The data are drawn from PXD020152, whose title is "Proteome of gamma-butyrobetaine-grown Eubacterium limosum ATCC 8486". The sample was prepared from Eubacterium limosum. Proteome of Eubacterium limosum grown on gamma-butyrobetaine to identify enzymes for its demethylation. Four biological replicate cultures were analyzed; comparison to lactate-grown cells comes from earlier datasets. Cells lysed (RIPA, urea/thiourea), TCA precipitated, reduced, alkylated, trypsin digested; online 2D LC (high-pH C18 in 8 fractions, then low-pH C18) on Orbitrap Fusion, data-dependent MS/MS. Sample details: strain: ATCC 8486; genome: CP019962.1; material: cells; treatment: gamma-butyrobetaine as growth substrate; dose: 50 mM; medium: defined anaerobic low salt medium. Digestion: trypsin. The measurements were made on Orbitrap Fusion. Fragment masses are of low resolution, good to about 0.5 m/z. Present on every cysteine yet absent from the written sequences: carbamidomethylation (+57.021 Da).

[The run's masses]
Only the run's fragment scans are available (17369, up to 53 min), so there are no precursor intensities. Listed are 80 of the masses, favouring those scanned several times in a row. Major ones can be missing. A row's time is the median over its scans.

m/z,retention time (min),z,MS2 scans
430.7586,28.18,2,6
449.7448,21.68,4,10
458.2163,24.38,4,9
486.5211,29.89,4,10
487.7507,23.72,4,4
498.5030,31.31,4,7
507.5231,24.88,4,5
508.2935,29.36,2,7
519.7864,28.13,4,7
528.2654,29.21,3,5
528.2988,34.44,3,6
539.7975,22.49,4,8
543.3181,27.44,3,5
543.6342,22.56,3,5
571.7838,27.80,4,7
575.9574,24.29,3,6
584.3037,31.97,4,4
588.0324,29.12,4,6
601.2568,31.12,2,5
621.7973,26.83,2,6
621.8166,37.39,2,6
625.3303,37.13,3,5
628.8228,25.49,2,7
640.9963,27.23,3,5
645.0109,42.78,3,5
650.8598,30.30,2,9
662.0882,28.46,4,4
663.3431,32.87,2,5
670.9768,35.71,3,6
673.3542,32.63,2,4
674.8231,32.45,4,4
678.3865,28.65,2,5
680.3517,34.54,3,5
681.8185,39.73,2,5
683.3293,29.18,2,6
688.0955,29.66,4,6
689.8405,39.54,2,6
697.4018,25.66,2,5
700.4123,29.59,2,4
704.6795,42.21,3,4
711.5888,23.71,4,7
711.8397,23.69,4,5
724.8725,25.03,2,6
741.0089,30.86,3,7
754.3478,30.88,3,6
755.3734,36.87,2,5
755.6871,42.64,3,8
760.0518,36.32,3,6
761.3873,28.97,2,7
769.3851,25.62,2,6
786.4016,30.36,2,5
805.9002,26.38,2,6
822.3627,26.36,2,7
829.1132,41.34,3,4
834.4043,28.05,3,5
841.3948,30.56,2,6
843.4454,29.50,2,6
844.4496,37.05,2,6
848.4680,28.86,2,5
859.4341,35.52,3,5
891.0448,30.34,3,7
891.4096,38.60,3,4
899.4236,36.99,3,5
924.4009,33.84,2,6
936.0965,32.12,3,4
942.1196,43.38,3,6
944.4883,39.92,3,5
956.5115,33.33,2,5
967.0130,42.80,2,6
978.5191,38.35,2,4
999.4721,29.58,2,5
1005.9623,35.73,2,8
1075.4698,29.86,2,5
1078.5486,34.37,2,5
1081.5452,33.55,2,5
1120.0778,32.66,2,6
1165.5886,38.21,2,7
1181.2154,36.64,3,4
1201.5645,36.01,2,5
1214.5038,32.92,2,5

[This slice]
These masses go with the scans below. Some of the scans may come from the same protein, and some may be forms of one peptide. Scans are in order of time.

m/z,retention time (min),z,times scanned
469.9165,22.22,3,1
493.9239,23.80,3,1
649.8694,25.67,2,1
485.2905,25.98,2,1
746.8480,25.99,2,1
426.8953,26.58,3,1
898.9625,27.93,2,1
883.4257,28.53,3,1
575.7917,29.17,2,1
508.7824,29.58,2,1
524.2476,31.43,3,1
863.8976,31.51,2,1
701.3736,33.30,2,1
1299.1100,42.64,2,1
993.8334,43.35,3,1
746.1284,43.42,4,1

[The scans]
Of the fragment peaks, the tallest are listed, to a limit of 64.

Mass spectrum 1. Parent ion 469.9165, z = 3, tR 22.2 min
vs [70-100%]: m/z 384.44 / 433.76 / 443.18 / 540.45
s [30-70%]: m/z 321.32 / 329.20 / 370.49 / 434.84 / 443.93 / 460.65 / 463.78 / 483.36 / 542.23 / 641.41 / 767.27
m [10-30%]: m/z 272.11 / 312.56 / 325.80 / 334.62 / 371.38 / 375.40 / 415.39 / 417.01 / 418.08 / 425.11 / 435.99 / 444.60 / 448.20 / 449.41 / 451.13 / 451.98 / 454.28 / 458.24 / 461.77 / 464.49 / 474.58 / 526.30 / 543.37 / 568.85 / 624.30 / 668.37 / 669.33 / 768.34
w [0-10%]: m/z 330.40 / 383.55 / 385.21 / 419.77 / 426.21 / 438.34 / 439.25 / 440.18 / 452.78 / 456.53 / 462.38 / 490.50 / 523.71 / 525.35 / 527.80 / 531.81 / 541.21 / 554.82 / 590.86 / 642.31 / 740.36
Peptide matches:
#1 THDGGTVVVVNGPR: 99%
Source protein: S-methyl-5'-thioadenosine phosphorylase (mtnP, A0AAC9QUW0)
Fragment annotation:
* 272.11 = y2
* 321.32 = y6 2+
* 329.20 = y3
* 334.62 = b7 2+
* 370.49 = y7 2+
* 384.44 = b8 2+
* 433.76 = b9 2+
* 443.18 = y4
* 483.36 = b10 2+
* 527.80 = y11 2+
* 540.45 = b11 2+
* 542.23 = y5
* 543.37 = y5 isotope
* 568.85 = b12 2+
* 624.30 = y6-NH3
* 641.41 = y6
* 642.31 = y6 isotope
* 668.37 = b7
* 740.36 = y7
* 767.27 = b8
* 768.34 = b8 isotope

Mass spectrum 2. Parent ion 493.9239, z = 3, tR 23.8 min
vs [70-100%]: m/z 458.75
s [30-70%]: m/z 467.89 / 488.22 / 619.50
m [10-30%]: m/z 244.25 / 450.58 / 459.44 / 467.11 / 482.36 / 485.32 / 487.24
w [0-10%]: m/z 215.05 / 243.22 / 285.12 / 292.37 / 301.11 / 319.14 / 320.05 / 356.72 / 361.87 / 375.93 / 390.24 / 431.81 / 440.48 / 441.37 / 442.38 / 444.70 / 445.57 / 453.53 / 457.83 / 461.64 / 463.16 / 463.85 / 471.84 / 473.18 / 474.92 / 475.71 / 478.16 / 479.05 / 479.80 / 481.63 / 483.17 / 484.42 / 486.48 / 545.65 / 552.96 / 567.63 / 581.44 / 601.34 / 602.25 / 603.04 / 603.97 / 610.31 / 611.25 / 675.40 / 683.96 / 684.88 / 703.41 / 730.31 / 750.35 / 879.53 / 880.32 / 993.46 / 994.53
Peptide matches:
#1 IESLHAVENPASGR: 99%
Source protein: N-acetyltransferase (B2M23_15105, A0AAC9QVI6)
Fragment annotation:
* 243.22 = b2
* 244.25 = y5 2+
* 319.14 = y3
* 390.24 = y4
* 450.58 = y9 2+ or y13-H2O 3+
* 487.24 = y5
* 488.22 = prec-H2O 3+
* 581.44 = b11 2+
* 601.34 = y6
* 619.50 = y12 2+
* 683.96 = y13 2+
* 730.31 = y7
* 750.35 = b7
* 879.53 = b8
* 993.46 = b9
* 994.53 = b9 isotope

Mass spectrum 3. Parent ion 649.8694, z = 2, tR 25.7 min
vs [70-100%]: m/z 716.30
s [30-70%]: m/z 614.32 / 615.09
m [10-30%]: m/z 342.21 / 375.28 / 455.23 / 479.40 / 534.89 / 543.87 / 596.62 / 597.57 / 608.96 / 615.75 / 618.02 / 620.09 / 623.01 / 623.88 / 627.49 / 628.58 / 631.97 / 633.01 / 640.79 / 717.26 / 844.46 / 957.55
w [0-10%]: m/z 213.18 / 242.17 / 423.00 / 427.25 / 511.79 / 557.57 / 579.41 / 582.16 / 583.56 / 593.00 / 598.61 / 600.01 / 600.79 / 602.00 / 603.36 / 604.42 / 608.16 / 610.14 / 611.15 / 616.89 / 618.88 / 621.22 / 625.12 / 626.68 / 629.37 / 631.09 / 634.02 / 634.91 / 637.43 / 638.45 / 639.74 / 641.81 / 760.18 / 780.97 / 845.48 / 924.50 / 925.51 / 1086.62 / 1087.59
Peptide matches:
#1 VIELKPEDSIR: 99%
Source protein: Acetolactate synthase small subunit (ilvN, A0AAC9QUD6)
Fragment annotation:
* 213.18 = b2
* 342.21 = b3
* 375.28 = y3
* 427.25 = a4
* 455.23 = b4
* 479.40 = y8 2+
* 543.87 = y9 2+
* 640.79 = prec-H2O 2+
* 716.30 = y6
* 717.26 = y6 isotope
* 844.46 = y7
* 845.48 = y7 isotope
* 924.50 = b8
* 925.51 = b8 isotope
* 957.55 = y8
* 1086.62 = y9
* 1087.59 = y9 isotope

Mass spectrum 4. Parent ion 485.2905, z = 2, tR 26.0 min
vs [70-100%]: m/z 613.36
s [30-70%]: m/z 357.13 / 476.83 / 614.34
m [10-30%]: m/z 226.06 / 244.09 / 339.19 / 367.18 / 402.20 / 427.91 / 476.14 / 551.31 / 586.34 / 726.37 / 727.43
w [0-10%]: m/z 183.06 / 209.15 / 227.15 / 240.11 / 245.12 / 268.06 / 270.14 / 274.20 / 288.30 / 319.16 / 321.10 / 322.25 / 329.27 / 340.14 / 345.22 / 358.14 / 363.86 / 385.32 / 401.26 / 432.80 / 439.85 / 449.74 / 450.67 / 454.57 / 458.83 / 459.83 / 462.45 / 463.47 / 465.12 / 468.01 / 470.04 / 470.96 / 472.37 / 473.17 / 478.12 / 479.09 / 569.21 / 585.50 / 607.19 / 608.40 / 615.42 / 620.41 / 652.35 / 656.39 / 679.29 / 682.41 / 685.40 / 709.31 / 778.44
Peptide matches:
#1 DKIPDIIR: 99%
Source protein: Nucleoside triphosphate pyrophosphohydrolase (B2M23_20685, A0AAC9QYY3)
Fragment annotation:
* 226.06 = b2-H2O
* 244.09 = b2
* 329.27 = a3
* 339.19 = b3-H2O
* 357.13 = b3
* 358.14 = b3 isotope
* 401.26 = y3
* 427.91 = y7 2+
* 476.14 = prec-H2O 2+
* 551.31 = b5-H2O
* 569.21 = b5
* 613.36 = y5
* 614.34 = y5 isotope
* 709.31 = y6-NH3
* 726.37 = y6
* 727.43 = y6 isotope

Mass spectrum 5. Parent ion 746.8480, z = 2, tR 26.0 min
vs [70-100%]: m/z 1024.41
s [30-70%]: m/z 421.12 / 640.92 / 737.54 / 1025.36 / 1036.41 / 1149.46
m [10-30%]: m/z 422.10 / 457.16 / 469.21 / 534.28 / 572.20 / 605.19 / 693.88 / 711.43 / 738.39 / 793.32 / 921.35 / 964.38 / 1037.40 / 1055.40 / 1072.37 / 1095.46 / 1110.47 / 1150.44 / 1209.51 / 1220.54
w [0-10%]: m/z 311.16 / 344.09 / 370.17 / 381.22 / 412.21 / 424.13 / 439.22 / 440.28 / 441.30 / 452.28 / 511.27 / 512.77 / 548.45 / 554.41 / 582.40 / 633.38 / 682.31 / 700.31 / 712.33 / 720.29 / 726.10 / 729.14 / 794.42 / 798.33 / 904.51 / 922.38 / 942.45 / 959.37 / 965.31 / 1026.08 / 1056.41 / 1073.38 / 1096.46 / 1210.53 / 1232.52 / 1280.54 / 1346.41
Peptide matches:
#1 TGNALDQCVICGGK: 99%
Source protein: Lipoprotein (B2M23_14800, A0AAC9QVY1)
Fragment annotation:
* 344.09 = b4
* 421.12 = y4
* 422.10 = y4 isotope
* 439.22 = b5-H2O
* 440.28 = b5-NH3
* 457.16 = b5
* 534.28 = y5
* 572.20 = b6
* 633.38 = y6
* 682.31 = b7-H2O
* 700.31 = b7
* 737.54 = prec-H2O 2+
* 793.32 = y7
* 794.42 = y7 isotope
* 921.35 = y8
* 922.38 = y8 isotope
* 942.45 = b9-NH3
* 959.37 = b9
* 1036.41 = y9
* 1037.40 = y9 isotope
* 1055.40 = b10-NH3
* 1056.41 = b10-NH3 isotope
* 1072.37 = b10
* 1073.38 = b10 isotope
* 1149.46 = y10
* 1150.44 = y10 isotope
* 1220.54 = y11
* 1232.52 = b11
* 1346.41 = b13

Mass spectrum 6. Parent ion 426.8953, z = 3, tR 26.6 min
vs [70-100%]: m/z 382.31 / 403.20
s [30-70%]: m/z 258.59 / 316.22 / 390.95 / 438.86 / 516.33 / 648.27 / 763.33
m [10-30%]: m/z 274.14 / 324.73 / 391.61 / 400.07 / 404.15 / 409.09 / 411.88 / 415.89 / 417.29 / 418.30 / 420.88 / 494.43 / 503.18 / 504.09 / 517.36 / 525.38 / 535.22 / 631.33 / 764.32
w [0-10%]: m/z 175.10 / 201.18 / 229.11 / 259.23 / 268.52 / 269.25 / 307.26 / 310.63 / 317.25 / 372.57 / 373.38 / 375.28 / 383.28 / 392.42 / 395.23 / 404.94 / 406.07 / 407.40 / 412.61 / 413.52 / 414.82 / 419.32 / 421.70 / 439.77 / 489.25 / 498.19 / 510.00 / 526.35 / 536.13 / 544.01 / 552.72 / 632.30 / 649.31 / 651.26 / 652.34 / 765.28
Peptide matches:
#1 KQYDLDIEVR: 99%
Source protein: Lipoprotein (B2M23_14800, A0AAC9QVY1)
Fragment annotation:
* 175.10 = y1
* 229.11 = a2
* 258.59 = y4 2+
* 274.14 = y2
* 316.22 = y5 2+
* 324.73 = b5 2+
* 382.31 = b6 2+
* 403.20 = y3
* 404.15 = y3 isotope
* 420.88 = prec-H2O 3+
* 438.86 = b7 2+
* 494.43 = b8-H2O 2+
* 516.33 = y4
* 517.36 = y4 isotope
* 535.22 = b4
* 536.13 = b4 isotope
* 552.72 = b9 2+
* 631.33 = y5
* 632.30 = y5 isotope
* 648.27 = b5
* 649.31 = b5 isotope
* 763.33 = b6
* 764.32 = b6 isotope

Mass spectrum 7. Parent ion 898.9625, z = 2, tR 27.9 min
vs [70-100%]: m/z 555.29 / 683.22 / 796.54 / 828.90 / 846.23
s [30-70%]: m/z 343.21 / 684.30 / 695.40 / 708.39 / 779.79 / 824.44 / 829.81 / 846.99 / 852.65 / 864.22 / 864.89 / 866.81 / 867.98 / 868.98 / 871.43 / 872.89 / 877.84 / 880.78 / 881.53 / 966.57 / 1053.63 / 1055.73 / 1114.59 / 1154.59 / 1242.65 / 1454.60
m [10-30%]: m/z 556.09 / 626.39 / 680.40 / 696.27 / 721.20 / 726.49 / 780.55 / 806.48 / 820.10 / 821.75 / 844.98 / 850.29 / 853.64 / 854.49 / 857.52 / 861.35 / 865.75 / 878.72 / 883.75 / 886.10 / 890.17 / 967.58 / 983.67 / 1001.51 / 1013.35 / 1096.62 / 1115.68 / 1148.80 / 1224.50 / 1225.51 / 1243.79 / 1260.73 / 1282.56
Peptide matches:
#1 LGADGTGATSGIIGAPDPAR: 99%
Source protein: Triose-phosphate isomerase (PTZ04_06890, A0ABT5UM77)
Fragment annotation:
* 343.21 = y3
* 555.29 = y5
* 626.39 = y6
* 683.22 = y7
* 684.30 = y7 isotope
* 721.20 = y16 2+
* 726.49 = b9-H2O
* 796.54 = y8
* 890.17 = prec-H2O 2+
* 966.57 = y10
* 967.58 = y10 isotope
* 1001.51 = b12
* 1053.63 = y11
* 1096.62 = b13-H2O
* 1114.59 = b13
* 1115.68 = b13 isotope
* 1154.59 = y12
* 1242.65 = b15
* 1243.79 = b15 isotope
* 1282.56 = y14
* 1454.60 = b17

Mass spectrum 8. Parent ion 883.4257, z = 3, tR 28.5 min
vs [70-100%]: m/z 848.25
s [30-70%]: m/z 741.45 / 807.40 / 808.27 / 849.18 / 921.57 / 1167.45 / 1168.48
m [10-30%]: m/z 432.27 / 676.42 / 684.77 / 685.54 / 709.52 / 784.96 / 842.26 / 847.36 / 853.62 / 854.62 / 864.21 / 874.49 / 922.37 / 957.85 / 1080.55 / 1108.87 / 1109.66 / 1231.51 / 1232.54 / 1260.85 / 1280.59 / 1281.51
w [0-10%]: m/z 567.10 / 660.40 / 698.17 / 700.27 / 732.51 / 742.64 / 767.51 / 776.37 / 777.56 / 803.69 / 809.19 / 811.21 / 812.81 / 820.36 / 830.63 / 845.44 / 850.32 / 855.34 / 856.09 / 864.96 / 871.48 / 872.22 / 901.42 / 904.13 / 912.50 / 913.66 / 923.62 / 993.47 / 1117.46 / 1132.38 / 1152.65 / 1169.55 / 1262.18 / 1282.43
Peptide matches:
#1 KDTFNESPNVVHLSSADPYDSGLR: 99%
Source protein: S-methyl-5'-thioadenosine phosphorylase (mtnP, A0AAC9QUW0)
Fragment annotation:
* 432.27 = y4
* 684.77 = b12 2+
* 700.27 = y13-H2O 2+
* 709.52 = y13 2+
* 732.51 = b13-H2O 2+
* 741.45 = b13 2+
* 784.96 = b14 2+
* 807.40 = y7
* 808.27 = y7 isotope
* 864.21 = b16 2+
* 901.42 = b8-H2O
* 912.50 = b17-H2O 2+
* 921.57 = b17 2+
* 922.37 = y8
* 957.85 = y18 2+
* 993.47 = y9
* 1080.55 = y10
* 1108.87 = b20 2+
* 1132.38 = b10
* 1167.45 = y11
* 1168.48 = y11 isotope
* 1231.51 = b11
* 1232.54 = b11 isotope
* 1260.85 = y23 2+
* 1280.59 = y12
* 1281.51 = y12 isotope

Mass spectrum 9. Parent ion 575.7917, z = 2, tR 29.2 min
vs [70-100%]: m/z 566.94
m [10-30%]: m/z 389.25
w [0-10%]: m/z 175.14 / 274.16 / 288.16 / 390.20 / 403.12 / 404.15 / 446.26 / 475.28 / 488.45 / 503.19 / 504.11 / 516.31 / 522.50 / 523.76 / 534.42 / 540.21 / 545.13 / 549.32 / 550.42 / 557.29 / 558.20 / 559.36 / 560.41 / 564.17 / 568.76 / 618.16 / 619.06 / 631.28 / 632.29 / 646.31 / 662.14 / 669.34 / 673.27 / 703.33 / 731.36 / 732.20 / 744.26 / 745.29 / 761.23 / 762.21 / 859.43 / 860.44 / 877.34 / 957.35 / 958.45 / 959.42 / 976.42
Compared with scan 6, the neutral mass is about 128.10 Da lighter. Shared peaks include that scan's y1, y3, y4 and y5.
Peptide matches:
#1 QYDLDIEVR: 99%
Source protein: Lipoprotein (B2M23_14800, A0AAC9QVY1)
Fragment annotation:
* 175.14 = y1
* 389.25 = b3-H2O
* 403.12 = y3
* 404.15 = y3 isotope
* 503.19 = b4-NH3
* 504.11 = b4-NH3 isotope
* 516.31 = y4
* 566.94 = prec-H2O 2+
* 618.16 = b5-NH3
* 619.06 = b5-NH3 isotope
* 631.28 = y5
* 632.29 = y5 isotope
* 731.36 = b6-NH3
* 732.20 = b6-NH3 isotope
* 744.26 = y6
* 745.29 = y6 isotope
* 860.44 = b7-NH3

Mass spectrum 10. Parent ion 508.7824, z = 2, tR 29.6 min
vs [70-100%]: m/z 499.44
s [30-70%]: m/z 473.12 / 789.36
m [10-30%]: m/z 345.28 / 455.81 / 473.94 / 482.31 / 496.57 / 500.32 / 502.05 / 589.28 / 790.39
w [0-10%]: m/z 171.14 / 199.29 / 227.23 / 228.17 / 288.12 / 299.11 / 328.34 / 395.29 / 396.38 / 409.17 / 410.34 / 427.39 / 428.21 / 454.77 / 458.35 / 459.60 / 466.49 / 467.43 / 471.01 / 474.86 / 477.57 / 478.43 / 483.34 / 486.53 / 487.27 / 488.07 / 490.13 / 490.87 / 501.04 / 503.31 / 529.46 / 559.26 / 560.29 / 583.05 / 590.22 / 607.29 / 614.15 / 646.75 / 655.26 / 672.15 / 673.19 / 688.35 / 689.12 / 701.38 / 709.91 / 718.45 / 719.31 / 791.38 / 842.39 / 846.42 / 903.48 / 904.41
Peptide matches:
#1 IGGAEMLGLR: 99%
Source protein: Nickel import system ATP-binding protein NikD (B2M23_01780, A0AAC9QRR8)
Fragment annotation:
* 171.14 = b2
* 228.17 = b3
* 288.12 = y2
* 299.11 = b4
* 345.28 = y3
* 458.35 = y4
* 499.44 = prec-H2O 2+
* 559.26 = b6
* 589.28 = y5
* 590.22 = y5 isotope
* 718.45 = y6
* 719.31 = y6 isotope
* 789.36 = y7
* 790.39 = y7 isotope
* 842.39 = b9
* 846.42 = y8
* 903.48 = y9
* 904.41 = y9 isotope

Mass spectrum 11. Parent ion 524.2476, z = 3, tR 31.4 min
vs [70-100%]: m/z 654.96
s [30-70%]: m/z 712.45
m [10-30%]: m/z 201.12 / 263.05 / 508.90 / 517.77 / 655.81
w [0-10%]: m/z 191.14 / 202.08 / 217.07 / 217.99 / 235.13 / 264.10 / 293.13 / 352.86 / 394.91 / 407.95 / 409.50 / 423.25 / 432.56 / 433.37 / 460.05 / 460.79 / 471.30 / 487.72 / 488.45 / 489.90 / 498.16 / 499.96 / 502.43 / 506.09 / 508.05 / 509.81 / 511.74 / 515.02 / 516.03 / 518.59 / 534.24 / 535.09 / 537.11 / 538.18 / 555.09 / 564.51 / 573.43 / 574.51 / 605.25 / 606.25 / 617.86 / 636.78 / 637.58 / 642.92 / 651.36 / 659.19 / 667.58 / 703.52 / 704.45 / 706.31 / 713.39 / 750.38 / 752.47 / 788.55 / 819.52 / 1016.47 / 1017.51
Peptide matches:
#1 FDYEPMHIDYLK: 99%
Source protein: Nucleoside triphosphate pyrophosphohydrolase (B2M23_20685, A0AAC9QYY3)
Fragment annotation:
* 235.13 = a2
* 263.05 = b2
* 423.25 = y3
* 508.90 = y8 2+
* 555.09 = b4
* 573.43 = y9 2+
* 651.36 = y5
* 654.96 = y10 2+
* 712.45 = y11 2+
* 1016.47 = y8
* 1017.51 = y8 isotope

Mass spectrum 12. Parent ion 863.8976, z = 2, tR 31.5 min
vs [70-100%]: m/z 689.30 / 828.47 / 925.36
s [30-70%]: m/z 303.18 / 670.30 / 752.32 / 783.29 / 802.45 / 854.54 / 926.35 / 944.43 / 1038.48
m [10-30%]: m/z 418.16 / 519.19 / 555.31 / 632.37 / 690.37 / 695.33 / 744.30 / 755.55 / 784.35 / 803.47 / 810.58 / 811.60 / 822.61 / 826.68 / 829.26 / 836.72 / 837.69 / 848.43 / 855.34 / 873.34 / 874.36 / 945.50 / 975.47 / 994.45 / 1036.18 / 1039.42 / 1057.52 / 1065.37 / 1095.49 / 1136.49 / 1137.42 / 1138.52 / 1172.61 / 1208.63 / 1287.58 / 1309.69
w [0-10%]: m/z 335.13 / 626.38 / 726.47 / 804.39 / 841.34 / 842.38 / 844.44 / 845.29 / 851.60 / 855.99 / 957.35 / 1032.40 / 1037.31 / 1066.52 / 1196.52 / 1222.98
Peptide matches:
#1 TTLFQAAELGCEACR: 99%
Source protein: Uncharacterized protein (B2M23_19195, A0AAC9QXG4)
Fragment annotation:
* 335.13 = y2
* 695.33 = y5
* 752.32 = y6
* 844.44 = b8-H2O
* 845.29 = b8-NH3
* 854.54 = prec-H2O 2+
* 975.47 = b9
* 994.45 = y8
* 1065.37 = y9
* 1066.52 = y9 isotope
* 1136.49 = y10

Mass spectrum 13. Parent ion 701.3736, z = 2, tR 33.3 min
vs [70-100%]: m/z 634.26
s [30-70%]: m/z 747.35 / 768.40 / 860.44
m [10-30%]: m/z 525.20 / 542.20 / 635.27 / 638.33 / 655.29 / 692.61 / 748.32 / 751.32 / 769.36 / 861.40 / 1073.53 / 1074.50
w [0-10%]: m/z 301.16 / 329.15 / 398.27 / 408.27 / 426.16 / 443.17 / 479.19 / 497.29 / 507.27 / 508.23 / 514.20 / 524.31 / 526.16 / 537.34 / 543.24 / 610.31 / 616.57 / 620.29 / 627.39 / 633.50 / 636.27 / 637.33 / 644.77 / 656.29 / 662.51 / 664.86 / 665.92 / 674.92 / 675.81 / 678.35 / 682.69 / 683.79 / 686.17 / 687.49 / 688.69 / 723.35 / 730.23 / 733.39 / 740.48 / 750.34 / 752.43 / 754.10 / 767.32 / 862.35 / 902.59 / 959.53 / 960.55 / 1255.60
Peptide matches:
#1 N(deam)GGVNVIIPENFK: 90%
Source protein: Lipoprotein (B2M23_14800, A0AAC9QVY1)
Fragment annotation:
* 301.16 = a4
* 329.15 = b4
* 426.16 = b5-NH3
* 443.17 = b5
* 524.31 = b6-H2O
* 525.20 = b6-NH3
* 526.16 = b6-NH3 isotope
* 542.20 = b6
* 543.24 = b6 isotope
* 634.26 = y5
* 635.27 = y5 isotope
* 637.33 = b7-H2O
* 638.33 = b7-NH3
* 655.29 = b7
* 656.29 = b7 isotope
* 692.61 = prec-H2O 2+
* 740.48 = a8
* 747.35 = y6
* 748.32 = y6 isotope
* 750.34 = b8-H2O
* 751.32 = b8-NH3
* 752.43 = b8-NH3 isotope
* 768.40 = b8
* 769.36 = b8 isotope
* 860.44 = y7
* 861.40 = y7 isotope
* 959.53 = y8
* 960.55 = y8 isotope
* 1073.53 = y9
* 1074.50 = y9 isotope
* 1255.60 = b12

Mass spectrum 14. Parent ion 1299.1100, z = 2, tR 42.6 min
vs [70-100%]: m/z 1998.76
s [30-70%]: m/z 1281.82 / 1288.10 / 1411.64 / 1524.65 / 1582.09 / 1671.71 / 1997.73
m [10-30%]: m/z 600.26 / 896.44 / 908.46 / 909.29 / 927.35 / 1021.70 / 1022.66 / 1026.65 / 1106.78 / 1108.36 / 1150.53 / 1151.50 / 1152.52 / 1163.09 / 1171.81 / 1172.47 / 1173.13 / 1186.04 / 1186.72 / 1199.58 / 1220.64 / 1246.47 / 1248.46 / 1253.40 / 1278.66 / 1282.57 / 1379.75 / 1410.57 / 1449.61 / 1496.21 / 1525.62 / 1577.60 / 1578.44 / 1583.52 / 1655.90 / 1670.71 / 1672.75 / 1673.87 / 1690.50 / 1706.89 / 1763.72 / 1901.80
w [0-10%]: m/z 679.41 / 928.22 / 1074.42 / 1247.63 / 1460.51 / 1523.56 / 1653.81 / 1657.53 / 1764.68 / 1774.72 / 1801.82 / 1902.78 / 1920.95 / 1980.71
Peptide matches:
#1 VQGEDAPTEFLEMELTEFTWPK: 90%
Source protein: Uncharacterized protein (B2M23_15005, A0AAC9W454)
Fragment annotation:
* 600.26 = b6
* 679.41 = b7-H2O
* 908.46 = y7
* 927.35 = b9
* 1021.70 = y8
* 1022.66 = y8 isotope
* 1074.42 = b10
* 1150.53 = y9
* 1151.50 = y9 isotope
* 1281.82 = y10
* 1410.57 = y11
* 1523.56 = y12
* 1653.81 = y13-NH3
* 1670.71 = y13
* 1671.71 = b15-H2O
* 1901.80 = b17-H2O
* 1997.73 = y16

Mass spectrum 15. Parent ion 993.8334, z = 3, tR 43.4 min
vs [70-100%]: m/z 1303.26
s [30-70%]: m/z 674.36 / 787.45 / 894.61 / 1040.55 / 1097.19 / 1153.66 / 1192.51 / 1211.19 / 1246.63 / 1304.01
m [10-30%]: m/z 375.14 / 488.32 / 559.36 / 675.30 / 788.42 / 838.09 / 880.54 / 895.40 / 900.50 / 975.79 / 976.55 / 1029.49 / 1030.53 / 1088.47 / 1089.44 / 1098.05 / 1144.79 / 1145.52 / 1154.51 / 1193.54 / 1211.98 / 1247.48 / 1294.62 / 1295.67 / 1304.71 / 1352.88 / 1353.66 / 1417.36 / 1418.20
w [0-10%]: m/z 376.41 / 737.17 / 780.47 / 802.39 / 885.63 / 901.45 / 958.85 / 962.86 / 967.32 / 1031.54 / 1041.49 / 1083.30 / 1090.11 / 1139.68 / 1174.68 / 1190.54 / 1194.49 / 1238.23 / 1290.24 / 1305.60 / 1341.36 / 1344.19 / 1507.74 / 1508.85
Peptide matches:
#1 ANIFAERPSEDEISDIYELIDAIVEK: 99%
Source protein: Nucleoside triphosphate pyrophosphohydrolase (B2M23_20685, A0AAC9QYY3)
Fragment annotation:
* 375.14 = y3
* 488.32 = y4
* 559.36 = y5
* 674.36 = y6
* 675.30 = y6 isotope
* 737.17 = b13 2+
* 780.47 = b14 2+
* 787.45 = y7
* 788.42 = y7 isotope
* 802.39 = b7
* 838.09 = b15 2+
* 885.63 = b16-H2O 2+
* 894.61 = b16 2+ or y23 3+
* 900.50 = y8
* 901.45 = y8 isotope
* 975.79 = b17 2+
* 1029.49 = y9
* 1030.53 = y9 isotope
* 1040.55 = b18 2+
* 1088.47 = b19-NH3 2+ or b19-H2O 2+
* 1097.19 = b19 2+
* 1153.66 = b20 2+
* 1174.68 = y10-H2O
* 1192.51 = y10
* 1193.54 = y10 isotope
* 1211.19 = b21 2+
* 1246.63 = b22 2+
* 1294.62 = b23-NH3 2+ or b23-H2O 2+
* 1303.26 = b23 2+
* 1352.88 = b24 2+
* 1417.36 = b25 2+
* 1507.74 = y13

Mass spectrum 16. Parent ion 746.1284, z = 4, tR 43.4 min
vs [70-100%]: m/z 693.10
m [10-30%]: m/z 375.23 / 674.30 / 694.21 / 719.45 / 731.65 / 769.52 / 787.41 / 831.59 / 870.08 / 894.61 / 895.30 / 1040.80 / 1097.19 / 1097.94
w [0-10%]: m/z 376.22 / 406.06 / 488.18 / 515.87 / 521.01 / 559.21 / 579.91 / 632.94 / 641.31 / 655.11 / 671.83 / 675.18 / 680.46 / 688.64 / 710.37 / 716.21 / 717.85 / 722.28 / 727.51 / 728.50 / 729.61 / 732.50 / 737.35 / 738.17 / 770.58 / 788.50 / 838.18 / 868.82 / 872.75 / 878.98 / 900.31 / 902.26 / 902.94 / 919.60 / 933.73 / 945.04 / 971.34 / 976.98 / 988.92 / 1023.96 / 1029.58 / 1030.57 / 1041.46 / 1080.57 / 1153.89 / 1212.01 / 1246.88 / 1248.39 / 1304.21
Peptide matches:
#1 ANIFAERPSEDEISDIYELIDAIVEK picked at isotope +2: 90%
Source protein: Nucleoside triphosphate pyrophosphohydrolase (B2M23_20685, A0AAC9QYY3)
Fragment annotation:
* 375.23 = y3
* 488.18 = y4
* 559.21 = y5
* 674.30 = y6
* 675.18 = y6 isotope
* 737.35 = b13 2+
* 787.41 = y7
* 788.50 = y7 isotope
* 838.18 = b15 2+
* 894.61 = b16 2+ or y23 3+
* 1029.58 = y9
* 1030.57 = y9 isotope
* 1040.80 = b18 2+ or y18 2+
* 1097.19 = b19 2+
* 1246.88 = b22 2+

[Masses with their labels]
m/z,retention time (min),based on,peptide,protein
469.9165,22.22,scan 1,THDGGTVVVVNGPR,mtnP
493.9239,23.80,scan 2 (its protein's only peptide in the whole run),IESLHAVENPASGR,N-acetyltransferase (A0AAC9QVI6) (rests on one peptide)
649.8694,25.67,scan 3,VIELKPEDSIR,ilvN
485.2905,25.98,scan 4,DKIPDIIR,Nucleoside triphosphate pyrophosphohydrolase (A0AAC9QYY3)
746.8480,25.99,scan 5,TGNALDQCVICGGK,Lipoprotein (A0AAC9QVY1)
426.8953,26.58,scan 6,KQYDLDIEVR,Lipoprotein (A0AAC9QVY1)
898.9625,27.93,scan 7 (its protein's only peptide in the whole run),LGADGTGATSGIIGAPDPAR,Triose-phosphate isomerase (A0ABT5UM77) (rests on one peptide)
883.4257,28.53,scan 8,KDTFNESPNVVHLSSADPYDSGLR,mtnP
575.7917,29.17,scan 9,QYDLDIEVR,Lipoprotein (A0AAC9QVY1)
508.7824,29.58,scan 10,IGGAEMLGLR,Nickel import system ATP-binding protein NikD (A0AAC9QRR8)
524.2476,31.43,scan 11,FDYEPMHIDYLK,Nucleoside triphosphate pyrophosphohydrolase (A0AAC9QYY3)
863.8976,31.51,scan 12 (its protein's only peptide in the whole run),TTLFQAAELGCEACR,Uncharacterized protein (A0AAC9QXG4) (rests on one peptide)
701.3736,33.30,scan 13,N(deam)GGVNVIIPENFK,Lipoprotein (A0AAC9QVY1)
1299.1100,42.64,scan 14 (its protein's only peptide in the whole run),VQGEDAPTEFLEMELTEFTWPK,Uncharacterized protein (A0AAC9W454) (rests on one peptide)
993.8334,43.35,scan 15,ANIFAERPSEDEISDIYELIDAIVEK,Nucleoside triphosphate pyrophosphohydrolase (A0AAC9QYY3)
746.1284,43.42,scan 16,ANIFAERPSEDEISDIYELIDAIVEK picked at isotope +2,Nucleoside triphosphate pyrophosphohydrolase (A0AAC9QYY3)

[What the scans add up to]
- Scans 1 and 8: 2 peptides of S-methyl-5'-thioadenosine phosphorylase (mtnP, A0AAC9QUW0). These scans cover residues 115-138 and 152-165 of its 250 residues.
- Scans 4, 11, 15 and 16: 3 peptides of Nucleoside triphosphate pyrophosphohydrolase (B2M23_20685, A0AAC9QYY3). These scans cover residues 11-18 and 46-83 of its 106 residues.
- Scans 5, 6, 9 and 13: 4 peptides of Lipoprotein (B2M23_14800, A0AAC9QVY1). These scans cover residues 39-52 and 85-107 of its 173 residues.